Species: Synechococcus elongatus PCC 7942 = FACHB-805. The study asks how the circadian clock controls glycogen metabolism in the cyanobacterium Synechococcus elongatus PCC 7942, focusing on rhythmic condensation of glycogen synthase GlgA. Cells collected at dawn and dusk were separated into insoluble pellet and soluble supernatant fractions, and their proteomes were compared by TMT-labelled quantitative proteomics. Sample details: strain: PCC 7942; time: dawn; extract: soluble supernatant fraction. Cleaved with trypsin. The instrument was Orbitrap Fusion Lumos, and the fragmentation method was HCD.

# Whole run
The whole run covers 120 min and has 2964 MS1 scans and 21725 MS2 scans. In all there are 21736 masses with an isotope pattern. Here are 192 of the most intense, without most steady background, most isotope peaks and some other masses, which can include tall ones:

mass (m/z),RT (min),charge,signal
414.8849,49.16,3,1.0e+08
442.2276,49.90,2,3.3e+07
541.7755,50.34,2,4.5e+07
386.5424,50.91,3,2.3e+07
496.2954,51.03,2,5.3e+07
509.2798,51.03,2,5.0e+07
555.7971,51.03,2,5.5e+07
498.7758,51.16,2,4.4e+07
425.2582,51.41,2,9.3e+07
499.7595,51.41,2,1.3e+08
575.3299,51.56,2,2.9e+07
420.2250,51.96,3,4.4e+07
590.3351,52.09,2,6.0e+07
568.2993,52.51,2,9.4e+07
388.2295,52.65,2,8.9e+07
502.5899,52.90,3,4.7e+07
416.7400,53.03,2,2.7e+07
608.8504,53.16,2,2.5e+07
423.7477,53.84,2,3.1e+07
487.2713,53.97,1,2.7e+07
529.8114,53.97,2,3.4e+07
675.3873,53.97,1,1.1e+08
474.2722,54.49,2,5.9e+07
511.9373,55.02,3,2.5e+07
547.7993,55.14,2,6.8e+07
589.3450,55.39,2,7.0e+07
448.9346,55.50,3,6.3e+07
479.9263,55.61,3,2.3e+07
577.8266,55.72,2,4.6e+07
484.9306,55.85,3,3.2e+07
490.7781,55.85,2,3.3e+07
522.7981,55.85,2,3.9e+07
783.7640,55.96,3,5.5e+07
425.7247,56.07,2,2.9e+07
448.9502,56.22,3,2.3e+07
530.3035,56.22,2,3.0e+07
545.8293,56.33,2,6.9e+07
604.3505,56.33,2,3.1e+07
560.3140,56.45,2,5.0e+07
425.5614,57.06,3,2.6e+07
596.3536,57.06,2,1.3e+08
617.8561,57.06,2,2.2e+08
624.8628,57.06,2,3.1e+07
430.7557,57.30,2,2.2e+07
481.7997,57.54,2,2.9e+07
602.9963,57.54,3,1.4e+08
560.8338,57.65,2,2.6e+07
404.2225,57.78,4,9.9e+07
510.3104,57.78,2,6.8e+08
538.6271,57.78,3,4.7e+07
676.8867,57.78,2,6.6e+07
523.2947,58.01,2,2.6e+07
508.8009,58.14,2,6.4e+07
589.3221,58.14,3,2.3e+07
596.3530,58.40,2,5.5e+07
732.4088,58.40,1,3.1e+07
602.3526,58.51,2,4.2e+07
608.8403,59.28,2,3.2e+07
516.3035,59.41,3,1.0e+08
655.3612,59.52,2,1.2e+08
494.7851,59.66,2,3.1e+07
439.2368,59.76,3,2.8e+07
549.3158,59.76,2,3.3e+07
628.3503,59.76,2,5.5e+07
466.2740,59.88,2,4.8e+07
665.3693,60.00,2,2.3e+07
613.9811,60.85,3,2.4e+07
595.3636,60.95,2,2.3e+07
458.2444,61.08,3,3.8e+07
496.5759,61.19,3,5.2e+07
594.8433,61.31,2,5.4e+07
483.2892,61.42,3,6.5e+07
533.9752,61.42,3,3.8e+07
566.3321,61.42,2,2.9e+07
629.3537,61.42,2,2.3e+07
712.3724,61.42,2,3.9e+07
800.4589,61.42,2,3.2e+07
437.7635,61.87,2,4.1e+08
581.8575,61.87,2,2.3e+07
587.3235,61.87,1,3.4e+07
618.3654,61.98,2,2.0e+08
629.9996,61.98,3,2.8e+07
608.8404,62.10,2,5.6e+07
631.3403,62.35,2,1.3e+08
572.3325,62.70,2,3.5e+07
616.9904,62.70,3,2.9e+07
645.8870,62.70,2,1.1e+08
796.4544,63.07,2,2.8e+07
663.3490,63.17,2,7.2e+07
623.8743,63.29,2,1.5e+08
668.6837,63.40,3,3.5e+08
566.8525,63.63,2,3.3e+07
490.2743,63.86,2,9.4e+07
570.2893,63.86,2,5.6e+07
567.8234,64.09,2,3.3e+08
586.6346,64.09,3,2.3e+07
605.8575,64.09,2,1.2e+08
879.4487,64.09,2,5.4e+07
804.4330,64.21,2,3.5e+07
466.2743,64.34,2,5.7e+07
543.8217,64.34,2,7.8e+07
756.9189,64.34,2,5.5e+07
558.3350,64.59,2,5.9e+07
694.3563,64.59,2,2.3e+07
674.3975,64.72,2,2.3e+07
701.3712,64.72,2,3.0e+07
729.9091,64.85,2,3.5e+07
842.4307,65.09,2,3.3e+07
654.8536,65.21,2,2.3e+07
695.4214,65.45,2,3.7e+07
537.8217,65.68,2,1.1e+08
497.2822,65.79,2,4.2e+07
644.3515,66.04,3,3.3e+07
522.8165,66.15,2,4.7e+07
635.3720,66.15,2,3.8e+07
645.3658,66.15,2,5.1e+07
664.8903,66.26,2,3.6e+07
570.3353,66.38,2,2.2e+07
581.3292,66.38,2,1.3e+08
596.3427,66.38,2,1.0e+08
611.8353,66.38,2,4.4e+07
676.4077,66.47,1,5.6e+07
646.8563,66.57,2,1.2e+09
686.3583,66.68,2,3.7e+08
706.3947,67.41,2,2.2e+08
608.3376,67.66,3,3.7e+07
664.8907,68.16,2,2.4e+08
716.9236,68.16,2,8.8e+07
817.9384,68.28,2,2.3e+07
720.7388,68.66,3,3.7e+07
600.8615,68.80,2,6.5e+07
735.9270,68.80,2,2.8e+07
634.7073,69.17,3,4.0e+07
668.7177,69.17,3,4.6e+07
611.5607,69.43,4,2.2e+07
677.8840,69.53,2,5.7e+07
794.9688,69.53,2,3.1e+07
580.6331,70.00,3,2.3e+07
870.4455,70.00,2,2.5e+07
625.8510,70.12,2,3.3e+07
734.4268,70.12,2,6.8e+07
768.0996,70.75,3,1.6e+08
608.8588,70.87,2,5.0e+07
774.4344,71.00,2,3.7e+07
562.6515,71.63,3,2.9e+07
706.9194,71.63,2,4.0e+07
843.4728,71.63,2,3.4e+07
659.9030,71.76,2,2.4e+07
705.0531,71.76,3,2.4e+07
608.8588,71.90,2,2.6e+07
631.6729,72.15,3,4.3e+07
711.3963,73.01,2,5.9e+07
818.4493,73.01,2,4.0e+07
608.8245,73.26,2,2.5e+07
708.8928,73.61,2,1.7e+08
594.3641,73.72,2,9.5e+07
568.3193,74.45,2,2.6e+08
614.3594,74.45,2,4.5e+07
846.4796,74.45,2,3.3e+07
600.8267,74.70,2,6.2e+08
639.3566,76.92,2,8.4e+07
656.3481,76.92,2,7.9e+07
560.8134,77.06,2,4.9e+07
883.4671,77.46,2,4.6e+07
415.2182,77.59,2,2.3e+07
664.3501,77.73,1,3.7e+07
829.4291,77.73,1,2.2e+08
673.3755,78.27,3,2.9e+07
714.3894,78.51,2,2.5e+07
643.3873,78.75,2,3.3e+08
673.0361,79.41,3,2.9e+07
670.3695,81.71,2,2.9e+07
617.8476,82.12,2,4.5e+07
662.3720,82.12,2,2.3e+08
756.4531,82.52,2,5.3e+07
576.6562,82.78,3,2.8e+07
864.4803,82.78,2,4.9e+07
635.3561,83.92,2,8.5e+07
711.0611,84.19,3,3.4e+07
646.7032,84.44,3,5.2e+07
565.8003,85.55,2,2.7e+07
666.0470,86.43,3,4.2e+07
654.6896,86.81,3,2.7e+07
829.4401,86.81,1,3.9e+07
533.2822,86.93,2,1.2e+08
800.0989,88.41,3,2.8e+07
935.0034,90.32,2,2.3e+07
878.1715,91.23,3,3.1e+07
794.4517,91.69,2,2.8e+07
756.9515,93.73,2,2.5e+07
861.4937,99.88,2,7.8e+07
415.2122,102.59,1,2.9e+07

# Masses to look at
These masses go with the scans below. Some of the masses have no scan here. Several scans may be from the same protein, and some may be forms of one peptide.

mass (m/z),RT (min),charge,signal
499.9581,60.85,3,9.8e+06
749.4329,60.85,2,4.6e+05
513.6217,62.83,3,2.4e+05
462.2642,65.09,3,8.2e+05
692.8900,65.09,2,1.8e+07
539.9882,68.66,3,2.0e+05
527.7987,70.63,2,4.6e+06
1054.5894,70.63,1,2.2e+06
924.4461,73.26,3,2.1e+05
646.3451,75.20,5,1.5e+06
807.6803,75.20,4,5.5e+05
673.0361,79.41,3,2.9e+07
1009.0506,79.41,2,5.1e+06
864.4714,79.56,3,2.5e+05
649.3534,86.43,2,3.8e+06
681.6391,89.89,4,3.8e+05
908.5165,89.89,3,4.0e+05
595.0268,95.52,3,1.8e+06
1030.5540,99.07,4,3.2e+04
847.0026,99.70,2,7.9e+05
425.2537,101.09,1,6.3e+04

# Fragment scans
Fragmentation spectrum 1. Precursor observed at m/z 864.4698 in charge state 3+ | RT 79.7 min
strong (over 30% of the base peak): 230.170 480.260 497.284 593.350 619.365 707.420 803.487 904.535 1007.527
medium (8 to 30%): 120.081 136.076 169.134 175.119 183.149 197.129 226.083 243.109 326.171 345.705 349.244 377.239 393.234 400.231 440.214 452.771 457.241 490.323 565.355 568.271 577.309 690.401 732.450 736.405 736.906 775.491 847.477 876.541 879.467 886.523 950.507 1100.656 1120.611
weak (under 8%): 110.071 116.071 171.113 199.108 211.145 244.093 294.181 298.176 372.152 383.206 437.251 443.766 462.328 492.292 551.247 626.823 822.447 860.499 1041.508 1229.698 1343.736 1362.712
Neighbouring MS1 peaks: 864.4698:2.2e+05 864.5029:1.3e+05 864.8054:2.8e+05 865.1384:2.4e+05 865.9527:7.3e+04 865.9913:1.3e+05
Possible sequences:
1. [TMT6plex]-YSLPITPVENQLGAGDPLPPQR 0.99
From: PRC-barrel domain-containing protein (Synpcc7942_2044, Q31LJ5)
Matched peaks: y6 707.420; y4 497.284; b3 593.350; b6 904.535; y10 1007.527; b5 803.487; whole tag 230.170; PV-28 internal 169.134; PVE internal 326.171; PV internal 197.129; y11 1120.611; y1 175.119; b6-18 886.523; y8 879.467; PVEN internal 440.214; LP-28 internal 183.149; NQ internal 243.109; y3 400.231; a5 775.491; a3 565.355; b8 1100.656; EN-18 internal 226.083; imm Y 136.076; PVENQ internal 568.271; b4 690.401; y9 950.507; b1 393.234; a6 876.541; LP internal 211.145; LG internal 171.113; y13 1362.712; SLP internal 298.176; ENQ internal 372.152; y3-17 383.206; EN internal 244.093; b9 1229.698; y7 822.447; TP internal 199.108; b10 1343.736

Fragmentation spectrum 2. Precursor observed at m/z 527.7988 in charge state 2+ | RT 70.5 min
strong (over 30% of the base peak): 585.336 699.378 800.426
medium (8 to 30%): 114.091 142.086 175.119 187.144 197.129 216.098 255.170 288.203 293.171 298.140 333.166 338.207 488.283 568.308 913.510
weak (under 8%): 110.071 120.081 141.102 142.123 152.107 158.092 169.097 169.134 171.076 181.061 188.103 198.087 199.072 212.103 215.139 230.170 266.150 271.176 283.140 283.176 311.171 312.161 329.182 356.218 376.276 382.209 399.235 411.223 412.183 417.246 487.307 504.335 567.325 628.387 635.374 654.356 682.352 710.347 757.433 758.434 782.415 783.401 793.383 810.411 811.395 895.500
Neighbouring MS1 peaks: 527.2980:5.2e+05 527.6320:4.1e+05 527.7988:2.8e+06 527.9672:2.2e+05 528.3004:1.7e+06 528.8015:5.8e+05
Possible sequences:
1. [Acetyl]-VLTNPAEIR 0.99
From: NAD(P)H-quinone oxidoreductase subunit K (ndhK, Q31P08)
Matched peaks: y5 585.336; y7 800.426; y6 699.378; y2 288.203; a1 114.091; y1 175.119; b2 255.170; LT-18 internal 197.129; y5^2 293.171; PAE internal 298.140; y8 913.510; LT-28 internal 187.144; y4 488.283; b1 142.086; y5-17 568.308; b3-18 338.207; TN internal 216.098; LT internal 215.139; y3 417.246; y6-17 682.352; PA internal 169.097; TN-18 internal 198.087; y2-17 271.176; y1-17 158.092; LTN-18 internal 311.171; PA-28 internal 141.102; PAEI internal 411.223; NP internal 212.103; NPAE internal 412.183; b3 356.218; y8-18 895.500; TN-28 internal 188.103; y7-18 782.415; NPA internal 283.140; y3-18 399.235; y7-17 783.401; LTN internal 329.182

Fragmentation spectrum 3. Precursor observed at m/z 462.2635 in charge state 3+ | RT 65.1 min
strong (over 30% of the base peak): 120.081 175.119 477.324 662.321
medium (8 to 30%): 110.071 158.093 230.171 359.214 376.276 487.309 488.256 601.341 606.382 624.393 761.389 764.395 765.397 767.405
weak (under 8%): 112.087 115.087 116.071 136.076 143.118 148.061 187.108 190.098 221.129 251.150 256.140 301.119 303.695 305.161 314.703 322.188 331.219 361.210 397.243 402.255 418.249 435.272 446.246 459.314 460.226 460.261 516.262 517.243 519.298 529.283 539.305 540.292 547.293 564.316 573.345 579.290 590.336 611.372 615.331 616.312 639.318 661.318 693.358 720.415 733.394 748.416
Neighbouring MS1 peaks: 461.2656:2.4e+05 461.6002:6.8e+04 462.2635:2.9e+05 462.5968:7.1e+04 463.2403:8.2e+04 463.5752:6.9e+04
Possible sequences:
1. [TMT6plex]-ESTDVFTK[TMT6plex] 0.99
From: Sulfate-binding protein (sbpA, P27366)
Matched peaks: imm F 120.081; b4 662.321; y2 477.324; y1 376.276; whole tag 230.171; y3-18 606.382; y3 624.393; b1 359.214; b5 761.389; b2 446.246; b3 547.293; b3-18 529.283; a1 331.219; y3-18^2 303.695; y2-18 459.314; a5 733.394; a3 519.298; a2 418.249

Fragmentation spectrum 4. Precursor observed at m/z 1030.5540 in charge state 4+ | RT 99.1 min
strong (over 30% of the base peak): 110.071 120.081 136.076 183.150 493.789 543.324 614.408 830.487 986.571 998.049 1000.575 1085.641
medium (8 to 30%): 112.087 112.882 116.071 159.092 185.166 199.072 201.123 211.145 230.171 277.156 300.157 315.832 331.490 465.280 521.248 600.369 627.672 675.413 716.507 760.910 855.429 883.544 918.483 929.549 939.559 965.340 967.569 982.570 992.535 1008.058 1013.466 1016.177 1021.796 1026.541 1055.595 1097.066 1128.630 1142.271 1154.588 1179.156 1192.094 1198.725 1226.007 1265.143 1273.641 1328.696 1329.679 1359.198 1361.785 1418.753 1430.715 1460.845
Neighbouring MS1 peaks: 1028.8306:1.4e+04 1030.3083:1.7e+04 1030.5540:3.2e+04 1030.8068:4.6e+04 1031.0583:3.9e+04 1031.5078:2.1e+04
Possible sequences:
1. [TMT6plex]-LSALSEVGVIYVLTHDSIGLGEDGPTH[Oxidation]QPVETIASLR 0.10
2. [TMT6plex]-LSALSEVGVIYVLTHDSIGLGEDGP[Oxidation]THQPVETIASLR 0.10
3. [TMT6plex]-LSALSEVGVIYVLTHDSIGLGEDGPTHQP[Oxidation]VETIASLR 0.10
4. something else 0.70
From: Transketolase (Synpcc7942_0538, Q31QU9), if the peptide is right
Matched peaks for the first candidate: imm H 110.071; b8 986.571; imm Y 136.076; b9 1085.641; b6 830.487; b4 614.408; b10 1198.725; b11 1361.785; whole tag 230.171; b7 929.549; imm R-17 112.087; y24^2 1273.641; b12 1460.845; y21^2 1097.066; y22^2 1154.588; y9-18 967.569; LGE internal 300.157

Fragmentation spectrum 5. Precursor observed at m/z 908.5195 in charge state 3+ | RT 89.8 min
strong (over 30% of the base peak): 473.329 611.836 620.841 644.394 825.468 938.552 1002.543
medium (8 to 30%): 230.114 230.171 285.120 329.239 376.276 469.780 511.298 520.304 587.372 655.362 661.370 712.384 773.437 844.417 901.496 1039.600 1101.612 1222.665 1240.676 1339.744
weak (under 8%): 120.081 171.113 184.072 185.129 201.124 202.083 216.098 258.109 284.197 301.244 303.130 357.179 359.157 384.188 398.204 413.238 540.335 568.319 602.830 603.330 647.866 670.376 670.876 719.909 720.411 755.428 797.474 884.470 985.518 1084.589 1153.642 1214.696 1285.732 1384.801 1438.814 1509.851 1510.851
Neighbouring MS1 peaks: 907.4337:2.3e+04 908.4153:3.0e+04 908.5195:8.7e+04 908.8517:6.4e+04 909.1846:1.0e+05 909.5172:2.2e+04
Possible sequences:
1. [TMT6plex]-VPNN[Deamidated]GIITNSVVALVTQEGNPK[TMT6plex] 0.98
From: Sulfate-binding protein (sbpA, P27366)
Matched peaks: y2 473.329; y4 644.394; b7 938.552; b6 825.468; y7 1002.543; y5 773.437; b1 329.239; whole tag 230.171; TNS-18 internal 285.120; b4 655.362; y6 901.496; b5 712.384; y8 1101.612; b10-18 1222.665; y3 587.372; TQ internal 230.114; b8 1039.600; y1 376.276; b11 1339.744; b10 1240.676; TNS internal 303.130; y10 1285.732; TN internal 216.098; y6-17 884.470; GII internal 284.197; b9 1153.642; b13 13C 1510.851; a1 301.244; y9 1214.696; y5-18 755.428; b13 1509.851; b3 540.335; b12 1438.814; GI internal 171.113; y7-17 985.518; a6 797.474; AL internal 185.129; NS internal 202.083; NS-18 internal 184.072; VT internal 201.124; y11 1384.801; TQE internal 359.157; y8-17 1084.589; QE internal 258.109

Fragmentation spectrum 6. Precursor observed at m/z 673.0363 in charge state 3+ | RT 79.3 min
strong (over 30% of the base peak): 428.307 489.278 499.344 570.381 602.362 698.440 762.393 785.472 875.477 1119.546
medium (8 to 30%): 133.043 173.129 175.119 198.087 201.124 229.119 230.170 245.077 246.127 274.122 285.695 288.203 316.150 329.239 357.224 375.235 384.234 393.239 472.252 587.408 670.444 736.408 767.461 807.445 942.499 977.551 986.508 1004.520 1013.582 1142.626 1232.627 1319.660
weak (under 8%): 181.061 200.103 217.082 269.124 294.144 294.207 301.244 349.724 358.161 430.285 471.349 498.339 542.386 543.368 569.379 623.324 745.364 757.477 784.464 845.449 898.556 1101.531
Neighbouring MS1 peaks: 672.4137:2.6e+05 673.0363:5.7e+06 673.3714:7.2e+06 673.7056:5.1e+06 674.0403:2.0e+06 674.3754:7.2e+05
Possible sequences:
1. [TMT6plex]-VVAAQSLDELC[Carbamidomethyl]INSIR 0.99
From: Transketolase (Synpcc7942_0538, Q31QU9)
Matched peaks: b3 499.344; b4 570.381; y6 762.393; b5 698.440; y9 1119.546; b6 785.472; y4 489.278; b2 428.307; y7 875.477; y5 602.362; y1 175.119; b6-18 767.461; y8 1004.520; b1 329.239; DE internal 245.077; SL-28 internal 173.129; b8 1013.582; y3 375.235; y3-18 357.224; LC[Carbamidomethyl]-28 internal 246.127; SL internal 201.124; imm C(cam) 133.043; y11 1319.660; whole tag 230.170; SLD internal 316.150; y4-17 472.252; y10 1232.627; b9 1142.626; LC[Carbamidomethyl] internal 274.122; LD internal 229.119; a5 670.444; y2 288.203; y8-18 986.508; a4 542.386; a1 301.244; y9-18 1101.531; LDE internal 358.161; a3 471.349; DE-28 internal 217.082; y6-17 745.364; AQ internal 200.103; b7 898.556; a6 757.477

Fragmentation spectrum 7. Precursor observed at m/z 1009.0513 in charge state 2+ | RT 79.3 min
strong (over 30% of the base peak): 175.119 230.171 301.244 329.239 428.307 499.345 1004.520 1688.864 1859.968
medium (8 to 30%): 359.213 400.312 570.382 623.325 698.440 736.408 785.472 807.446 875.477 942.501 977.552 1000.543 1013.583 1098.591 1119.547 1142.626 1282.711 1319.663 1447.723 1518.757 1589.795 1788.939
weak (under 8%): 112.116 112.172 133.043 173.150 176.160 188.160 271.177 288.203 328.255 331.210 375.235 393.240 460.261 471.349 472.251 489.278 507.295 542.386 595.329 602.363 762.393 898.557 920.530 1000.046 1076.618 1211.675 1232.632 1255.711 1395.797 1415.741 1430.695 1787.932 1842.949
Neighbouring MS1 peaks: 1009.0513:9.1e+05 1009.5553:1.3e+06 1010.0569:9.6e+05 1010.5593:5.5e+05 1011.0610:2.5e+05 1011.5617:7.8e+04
Same neutral mass as scan 6, at another charge and at about the same time. The peaks in common include that scan's y4, y5, y6, y7, y8, y9, y10 and y11.
Possible sequences:
1. [TMT6plex]-VVAAQSLDELC[Carbamidomethyl]INSIR 0.99
From: Transketolase (Synpcc7942_0538, Q31QU9)
Matched peaks: b1 329.239; whole tag 230.171; b2 428.307; a1 301.244; b3 499.345; y1 175.119; y15 1688.864; y8 1004.520; b4 570.382; y14 1589.795; b5 698.440; y13 1518.757; y11 1319.663; b8 1013.583; parent-17^2 1000.543; b6 785.472; a2 400.312; b9 1142.626; y12 1447.723; y7 875.477; y9 1119.547; y4 489.278; y10 1232.632; y4-17 472.251; parent-18^2 1000.046; b10 1255.711; b7 898.557; y5 602.363; y3 375.235; imm C(cam) 133.043; y6 762.393; a3 471.349; y12-17 1430.695; y2 288.203; y2-17 271.177; a4 542.386; b11 1415.741
Further peaks fit a co-eluting peptide: [TMT6plex]-ETYLALGVPGASVAEGVR, charge 2, m/z 1009.56; its peaks: y3 331.210; b2 460.261; b3 623.325; b4 736.408; b5 807.446; b6 920.530; y10 942.501; b7 977.552; b8 1076.618; y12 1098.591; y13 1211.675; y14 1282.711; y15 1395.797

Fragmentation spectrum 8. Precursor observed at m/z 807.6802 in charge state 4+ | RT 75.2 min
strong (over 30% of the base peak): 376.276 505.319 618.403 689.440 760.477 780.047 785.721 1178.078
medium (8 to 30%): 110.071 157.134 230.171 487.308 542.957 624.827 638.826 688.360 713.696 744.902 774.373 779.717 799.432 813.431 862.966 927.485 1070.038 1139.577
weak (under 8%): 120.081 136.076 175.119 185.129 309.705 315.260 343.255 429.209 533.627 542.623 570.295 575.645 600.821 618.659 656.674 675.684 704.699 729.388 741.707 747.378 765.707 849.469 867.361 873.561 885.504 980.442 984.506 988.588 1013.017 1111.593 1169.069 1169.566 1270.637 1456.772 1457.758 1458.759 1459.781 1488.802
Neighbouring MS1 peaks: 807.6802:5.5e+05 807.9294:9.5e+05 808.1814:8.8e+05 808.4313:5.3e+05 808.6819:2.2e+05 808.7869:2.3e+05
Possible sequences:
1. [TMT6plex]-RFEAYGWHVLHVENGNTDLAAIEK[TMT6plex] 0.99
From: Transketolase (Synpcc7942_0538, Q31QU9)
Matched peaks: y2 505.319; y4 689.440; y3 618.403; b18^3 785.721; y5 760.477; y1 376.276; b18^2 1178.078; b8^2 638.826; b10^2 744.902; b9^2 688.360; imm H 110.071; whole tag 230.171; b11^2 813.431; LA-28 internal 157.134; b16^3 713.696; b13^2 927.485; b12^2 862.966; b11^3 13C 542.957; y2-18 487.308; b7 1139.577; b16^2 1070.038; b11^3 542.623; b18-17^2 1169.566; b15^3 675.684; b17^3 747.378; b13^3 618.659; b14^2 984.506; y6 873.561; LA internal 185.129; b12^3 575.645; b10 1488.802; a7 1111.593; y7 988.588; b14^3 656.674; imm F 120.081; y3^2 309.705; b7^2 570.295; b15^2 1013.017; b18-18^2 1169.069; imm Y 136.076

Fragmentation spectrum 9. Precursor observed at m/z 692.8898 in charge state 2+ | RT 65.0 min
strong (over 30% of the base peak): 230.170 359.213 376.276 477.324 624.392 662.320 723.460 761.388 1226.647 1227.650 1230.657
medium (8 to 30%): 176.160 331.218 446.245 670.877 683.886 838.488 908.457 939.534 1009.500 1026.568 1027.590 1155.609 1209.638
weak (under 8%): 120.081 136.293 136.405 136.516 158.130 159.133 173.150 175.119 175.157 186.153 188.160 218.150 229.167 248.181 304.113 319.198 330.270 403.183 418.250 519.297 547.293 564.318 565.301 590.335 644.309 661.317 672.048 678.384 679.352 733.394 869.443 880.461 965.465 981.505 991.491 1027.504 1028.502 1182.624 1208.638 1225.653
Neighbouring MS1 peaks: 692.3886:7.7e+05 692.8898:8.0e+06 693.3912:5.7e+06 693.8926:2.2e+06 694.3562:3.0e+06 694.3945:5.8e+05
The same neutral mass as scan 3, at another charge and at about the same time. The peaks in common include scan 3's b1, b2, b3, b4, b5, y1, y2 and y3.
Possible sequences:
1. [TMT6plex]-ESTDVFTK[TMT6plex] 0.99
From: Sulfate-binding protein (sbpA, P27366)
Matched peaks: whole tag 230.170; b4 662.320; b1 359.213; y4 723.460; b5 761.388; y3 624.392; y2 477.324; y1 376.276; y7 1026.568; b6 908.457; a1 331.218; parent-18^2 683.886; b2 446.245; y6 939.534; y5 838.488; b7 1009.500; b3 547.293; imm F 120.081; a3 519.297; a2 418.250; a6 880.461; a5 733.394; STD internal 304.113; a7 981.505; b7-18 991.491; STDV internal 403.183; b4-18 644.309

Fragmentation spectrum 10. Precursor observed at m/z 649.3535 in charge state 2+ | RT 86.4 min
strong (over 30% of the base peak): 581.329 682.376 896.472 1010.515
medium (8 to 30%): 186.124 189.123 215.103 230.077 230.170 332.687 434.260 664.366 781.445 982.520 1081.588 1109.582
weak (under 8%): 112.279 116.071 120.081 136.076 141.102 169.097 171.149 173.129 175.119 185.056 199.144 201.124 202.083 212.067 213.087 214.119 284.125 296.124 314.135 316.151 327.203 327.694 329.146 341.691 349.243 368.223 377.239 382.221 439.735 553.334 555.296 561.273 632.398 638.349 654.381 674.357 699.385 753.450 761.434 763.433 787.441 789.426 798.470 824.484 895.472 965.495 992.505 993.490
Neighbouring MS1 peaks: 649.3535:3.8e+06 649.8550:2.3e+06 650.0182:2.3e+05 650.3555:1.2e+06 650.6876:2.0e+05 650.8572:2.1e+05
Possible sequences:
1. [TMT6plex]-FGFTVDNVVA 0.99
From: Transketolase (Synpcc7942_0538, Q31QU9)
Matched peaks: b6 896.472; b7 1010.515; b4 682.376; b3 581.329; y2 189.123; b5 781.445; b4-18 664.366; a7 982.520; DN internal 230.077; b8 1109.582; b2 434.260; whole tag 230.170; VD internal 215.103; NV-28 internal 186.124; a8 1081.588; b1 377.239; a3 553.334; a5 753.450; a4 654.381; VDN internal 329.146; NV internal 214.119; imm F 120.081; TVD internal 316.151; b5-18 763.433; TV-28 internal 173.129; VV-28 internal 171.149; b7-17 993.490; b7-18 992.505; TV internal 201.124; a1 349.243; DN-28 internal 202.083; VV internal 199.144

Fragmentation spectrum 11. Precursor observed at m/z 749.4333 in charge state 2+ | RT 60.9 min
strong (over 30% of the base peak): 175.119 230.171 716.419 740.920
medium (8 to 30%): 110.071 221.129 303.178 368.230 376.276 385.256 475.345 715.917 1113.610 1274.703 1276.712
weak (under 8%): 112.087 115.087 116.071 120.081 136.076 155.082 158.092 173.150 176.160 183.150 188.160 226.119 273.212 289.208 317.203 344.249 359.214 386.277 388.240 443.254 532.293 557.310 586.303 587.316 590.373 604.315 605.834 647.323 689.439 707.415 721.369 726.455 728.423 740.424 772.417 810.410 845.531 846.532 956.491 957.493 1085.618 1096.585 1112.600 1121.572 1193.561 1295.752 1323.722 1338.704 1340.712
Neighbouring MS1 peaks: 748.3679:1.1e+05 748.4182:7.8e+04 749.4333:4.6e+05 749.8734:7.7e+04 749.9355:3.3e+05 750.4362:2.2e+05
Possible sequences:
1. [TMT6plex]-RQEELVEPLR 0.99
From: PRC-barrel domain-containing protein (Synpcc7942_2044, Q31LJ5)
Matched peaks: parent-17^2 740.920; whole tag 230.171; y1 175.119; y3 385.256; b7 1113.610; y3-17 368.230; b7^2 557.310; a7 1085.618; y9 1112.600; b8^2 605.834; b7-17 1096.585; imm R-17 112.087; parent-18^2 740.424; y6 726.455; b5^2 443.254; y1-17 158.092; b4 772.417; b1 386.277

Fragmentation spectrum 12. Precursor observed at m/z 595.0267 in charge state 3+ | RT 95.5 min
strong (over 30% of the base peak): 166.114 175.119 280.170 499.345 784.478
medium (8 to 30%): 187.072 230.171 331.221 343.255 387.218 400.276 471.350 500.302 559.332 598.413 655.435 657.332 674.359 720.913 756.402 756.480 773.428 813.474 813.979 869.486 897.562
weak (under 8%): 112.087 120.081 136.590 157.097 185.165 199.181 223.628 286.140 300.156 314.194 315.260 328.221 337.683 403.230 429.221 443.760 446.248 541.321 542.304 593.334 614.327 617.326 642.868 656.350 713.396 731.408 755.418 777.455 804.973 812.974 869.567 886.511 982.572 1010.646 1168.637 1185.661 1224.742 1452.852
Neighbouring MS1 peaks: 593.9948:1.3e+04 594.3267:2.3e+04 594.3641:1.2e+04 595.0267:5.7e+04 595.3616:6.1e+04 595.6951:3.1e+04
Possible sequences:
1. [TMT6plex]-LGVVGELLVDIDRR 0.99
From: PRC-barrel domain-containing protein (Synpcc7942_2044, Q31LJ5)
Matched peaks: y2^2 166.114; b6 784.478; y1 175.119; y4^2 280.170; b3 499.345; b5 655.435; b7 897.562; whole tag 230.171; y2 331.221; b4 598.413; y5-17 657.332; y6-17 756.402; b2 400.276; y6 773.428; y8^2 500.302; a6 756.480; y5 674.359; y7-17 869.486; b1 343.255; y13^2 720.913; GE internal 187.072; y6^2 387.218; y4 559.332; a3 471.350; b8 1010.646; imm R-17 112.087; y7^2 443.760; y2-17 314.194; a1 315.260; y4-17 542.304; b10 1224.742; y7 886.511; b12 1452.852; y6-18 755.418; y3-17 429.221; y10-17 1168.637; y5-18 656.350; y5^2 337.683; y11^2 642.868; a7 869.567; VGE internal 286.140; y4-18 541.321; GV internal 157.097; GEL internal 300.156; y3^2 223.628; y3 446.248; y10^2 593.334; y8-17 982.572; y10 1185.661

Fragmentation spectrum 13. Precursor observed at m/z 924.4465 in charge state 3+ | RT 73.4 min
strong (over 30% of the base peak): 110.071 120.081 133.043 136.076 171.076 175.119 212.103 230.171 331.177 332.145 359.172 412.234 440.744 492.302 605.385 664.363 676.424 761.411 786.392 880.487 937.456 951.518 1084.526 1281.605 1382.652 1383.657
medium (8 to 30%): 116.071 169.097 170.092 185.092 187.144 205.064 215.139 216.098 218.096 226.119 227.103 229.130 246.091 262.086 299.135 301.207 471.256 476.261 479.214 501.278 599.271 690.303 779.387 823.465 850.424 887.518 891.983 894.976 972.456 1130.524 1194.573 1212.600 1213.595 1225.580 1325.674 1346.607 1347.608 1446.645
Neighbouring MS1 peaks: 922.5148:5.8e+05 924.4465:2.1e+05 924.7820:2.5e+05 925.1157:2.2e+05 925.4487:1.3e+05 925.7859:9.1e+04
Possible sequences:
1. [TMT6plex]-YVIAM[Oxidation]GAC[Carbamidomethyl]TITGGM[Oxidation]FSADSTTTVR 0.99
From: NAD(P)H-quinone oxidoreductase subunit K (ndhK, Q31P08)
Matched peaks: b4 676.424; whole tag 230.171; y1 175.119; imm F 120.081; y14-64 13C 1383.657; imm Y 136.076; y6 664.363; y9 937.456; b3 605.385; b7 951.518; y14-64 1382.652; b2 492.302; y10 1084.526; y13-64 1281.605; b6 880.487; imm C(cam) 133.043; TGG internal 216.098; b5 823.465; GGM[Oxidation] internal 262.086; y8 850.424; y7 779.387; b7-64 887.518; b10 1325.674; b9 13C 1213.595; y14 1446.645; b9 1212.600; b9-18 1194.573

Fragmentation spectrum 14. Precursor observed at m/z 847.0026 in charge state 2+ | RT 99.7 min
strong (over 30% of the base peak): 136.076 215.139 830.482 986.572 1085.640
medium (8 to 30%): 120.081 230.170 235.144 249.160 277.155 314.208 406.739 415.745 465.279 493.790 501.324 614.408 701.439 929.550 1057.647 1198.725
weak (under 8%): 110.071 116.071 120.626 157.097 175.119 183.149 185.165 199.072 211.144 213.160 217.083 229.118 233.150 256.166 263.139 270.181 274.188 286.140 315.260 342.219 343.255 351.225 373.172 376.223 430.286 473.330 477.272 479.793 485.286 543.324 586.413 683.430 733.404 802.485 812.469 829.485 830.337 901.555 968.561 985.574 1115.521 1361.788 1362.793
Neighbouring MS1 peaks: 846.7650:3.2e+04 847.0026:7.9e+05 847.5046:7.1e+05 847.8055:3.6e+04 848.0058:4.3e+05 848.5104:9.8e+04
Possible sequences:
1. [TMT6plex]-LSALSEVGVIYVLT 0.99
From: Transketolase (Synpcc7942_0538, Q31QU9)
Matched peaks: b8 986.572; b9 1085.640; b6 830.482; imm Y 136.076; y2-18 215.139; b10 1198.725; b4 614.408; b7 929.550; b5 701.439; y3-18 314.208; YV-28 internal 235.144; whole tag 230.170; b3 501.324; IY internal 277.155; IY-28 internal 249.160; a9 1057.647; YV internal 263.139; b1 343.255; b5-18 683.430; VG internal 157.097; VI-28 internal 185.165; b11 13C 1362.793; y2 233.150; b2 430.286; b11 1361.788; a6 802.485; b6-18 812.469; VI internal 213.160; SE-18 internal 199.072; VIY internal 376.223; GVI internal 270.181; EVG internal 286.140; SE internal 217.083; y4-18 477.272; VGV internal 256.166; EV internal 229.118; b8-18 968.561; a3 473.330; a7 901.555; a1 315.260; SEVG internal 373.172; a4 586.413

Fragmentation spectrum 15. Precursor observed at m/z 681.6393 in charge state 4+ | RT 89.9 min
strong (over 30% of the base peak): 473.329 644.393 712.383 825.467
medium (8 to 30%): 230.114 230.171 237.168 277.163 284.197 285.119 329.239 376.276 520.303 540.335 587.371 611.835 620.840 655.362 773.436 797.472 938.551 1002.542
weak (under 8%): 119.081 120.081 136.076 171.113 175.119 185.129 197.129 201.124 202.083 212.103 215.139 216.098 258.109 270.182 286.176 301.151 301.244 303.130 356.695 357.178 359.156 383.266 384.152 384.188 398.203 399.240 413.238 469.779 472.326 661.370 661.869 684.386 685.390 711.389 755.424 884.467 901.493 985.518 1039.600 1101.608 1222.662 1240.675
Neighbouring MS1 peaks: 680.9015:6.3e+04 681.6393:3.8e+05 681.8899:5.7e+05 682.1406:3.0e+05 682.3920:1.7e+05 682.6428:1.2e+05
The same neutral mass as scan 5, at another charge and at about the same time. Shared peaks include that scan's y1, y2, y3, y4, y5, y6, y7 and y8.
Possible sequences:
1. [TMT6plex]-VPNN[Deamidated]GIITNSVVALVTQEGNPK[TMT6plex] 0.95
From: Sulfate-binding protein (sbpA, P27366)
Matched peaks: y2 473.329; b6 825.467; b5 712.383; y4 644.393; b1 329.239; b7 938.551; y7 1002.542; y5 773.436; y2^2 237.168; y1 376.276; a6 797.472; whole tag 230.171; b4 655.362; TQ internal 230.114; GII internal 284.197; TNS-18 internal 285.119; y3 587.371; b3 540.335; TNS internal 303.130; y8 1101.608; y6 901.493; NS internal 202.083; TN internal 216.098; GI internal 171.113; AL internal 185.129; IT internal 215.139; b8 1039.600; NSV internal 301.151; TQE internal 359.156; b10-18 1222.662; VVAL internal 383.266; SVV internal 286.176; a1 301.244; PN internal 212.103; VT internal 201.124; y11-17^2 684.386; y6-17 884.467; y7-17 985.518; VVA internal 270.182; y5-18 755.424; b10 1240.675; QE internal 258.109; IT-18 internal 197.129; PNN[Deamidated]G internal 384.152

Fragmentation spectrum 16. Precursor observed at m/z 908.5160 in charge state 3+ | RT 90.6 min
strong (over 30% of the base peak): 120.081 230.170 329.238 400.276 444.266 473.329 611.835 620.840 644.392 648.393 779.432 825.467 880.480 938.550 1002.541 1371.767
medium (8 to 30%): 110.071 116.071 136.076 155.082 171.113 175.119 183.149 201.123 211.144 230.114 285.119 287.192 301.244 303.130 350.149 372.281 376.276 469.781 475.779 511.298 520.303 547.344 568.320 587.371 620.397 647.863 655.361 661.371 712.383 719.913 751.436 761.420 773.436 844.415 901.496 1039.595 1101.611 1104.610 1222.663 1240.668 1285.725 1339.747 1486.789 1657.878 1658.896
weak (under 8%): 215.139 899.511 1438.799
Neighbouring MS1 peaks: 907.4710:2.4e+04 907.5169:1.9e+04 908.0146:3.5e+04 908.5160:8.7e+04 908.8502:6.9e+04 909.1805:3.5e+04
Same neutral mass as scan 15, at another charge. Recurring here: that scan's y1, y2, y3, y4, y5, y6, y7 and y8.
Possible sequences:
1. [TMT6plex]-VPNN[Deamidated]GIITNSVVALVTQEGNPK[TMT6plex] 0.90
2. [TMT6plex]-VPN[Deamidated]NGIITNSVVALVTQEGNPK[TMT6plex] 0.10
From: Sulfate-binding protein (sbpA, P27366)
Matched peaks for the first candidate: y2 473.329; whole tag 230.170; b6 825.467; y7 1002.541; y4 644.392; b7 938.550; b1 329.238; a1 301.244; TNS-18 internal 285.119; y5 773.436; y8 1101.611; b4 655.361; y1 376.276; b10 1240.668; b10-18 1222.663; b5 712.383; b11 1339.747; y3 587.371; b8 1039.595; y6 901.496; TNS internal 303.130; y10 1285.725; b12 1438.799

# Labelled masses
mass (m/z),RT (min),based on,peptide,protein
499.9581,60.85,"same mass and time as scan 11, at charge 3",[TMT6plex]-RQEELVEPLR,PRC-barrel domain-containing protein (Q31LJ5)
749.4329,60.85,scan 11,[TMT6plex]-RQEELVEPLR,PRC-barrel domain-containing protein (Q31LJ5)
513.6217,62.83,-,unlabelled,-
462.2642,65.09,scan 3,[TMT6plex]-ESTDVFTK[TMT6plex],sbpA
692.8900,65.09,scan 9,[TMT6plex]-ESTDVFTK[TMT6plex],sbpA
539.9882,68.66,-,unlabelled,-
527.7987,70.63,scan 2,[Acetyl]-VLTNPAEIR,ndhK
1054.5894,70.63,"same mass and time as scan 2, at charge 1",[Acetyl]-VLTNPAEIR,ndhK
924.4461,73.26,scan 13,[TMT6plex]-YVIAM[Oxidation]GAC[Carbamidomethyl]TITGGM[Oxidation]FSADSTTTVR,ndhK
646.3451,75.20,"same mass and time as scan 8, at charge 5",[TMT6plex]-RFEAYGWHVLHVENGNTDLAAIEK[TMT6plex],Transketolase (Q31QU9)
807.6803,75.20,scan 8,[TMT6plex]-RFEAYGWHVLHVENGNTDLAAIEK[TMT6plex],Transketolase (Q31QU9)
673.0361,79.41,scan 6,[TMT6plex]-VVAAQSLDELC[Carbamidomethyl]INSIR,Transketolase (Q31QU9)
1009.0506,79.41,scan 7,[TMT6plex]-VVAAQSLDELC[Carbamidomethyl]INSIR,Transketolase (Q31QU9)
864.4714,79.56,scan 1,[TMT6plex]-YSLPITPVENQLGAGDPLPPQR,PRC-barrel domain-containing protein (Q31LJ5)
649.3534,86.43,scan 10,[TMT6plex]-FGFTVDNVVA,Transketolase (Q31QU9)
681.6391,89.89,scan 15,[TMT6plex]-VPNN[Deamidated]GIITNSVVALVTQEGNPK[TMT6plex],sbpA
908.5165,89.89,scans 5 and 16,[TMT6plex]-VPNN[Deamidated]GIITNSVVALVTQEGNPK[TMT6plex],sbpA
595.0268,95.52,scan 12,[TMT6plex]-LGVVGELLVDIDRR,PRC-barrel domain-containing protein (Q31LJ5)
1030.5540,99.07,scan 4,[TMT6plex]-LSALSEVGVIYVLTHDSIGLGEDGPTH[Oxidation]QPVETIASLR (only a guess),"Transketolase (Q31QU9), if the peptide is right"
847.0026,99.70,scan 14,[TMT6plex]-LSALSEVGVIYVLT,Transketolase (Q31QU9)
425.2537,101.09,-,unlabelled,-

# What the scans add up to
- Scans 1, 11 and 12: 3 peptides of PRC-barrel domain-containing protein (Synpcc7942_2044, Q31LJ5). These scans cover residues 26-39, 192-213 and 228-237 of its 337 residues.
- Scans 2 and 13: 2 peptides of NAD(P)H-quinone oxidoreductase subunit K (ndhK, Q31P08). These scans cover residues 2-10 and 110-133 of its 235 residues.
- Scans 3, 5, 9, 15 and 16: 2 peptides of Sulfate-binding protein (sbpA, P27366). These scans cover residues 125-146 and 213-220 of its 350 residues.
- Scans 6, 7, 8, 10 and 14: 4 peptides of Transketolase (Synpcc7942_0538, Q31QU9). These scans cover residues 2-17, 210-233, 453-466 and 652-661 of its 668 residues. Scan 4 may belong here too.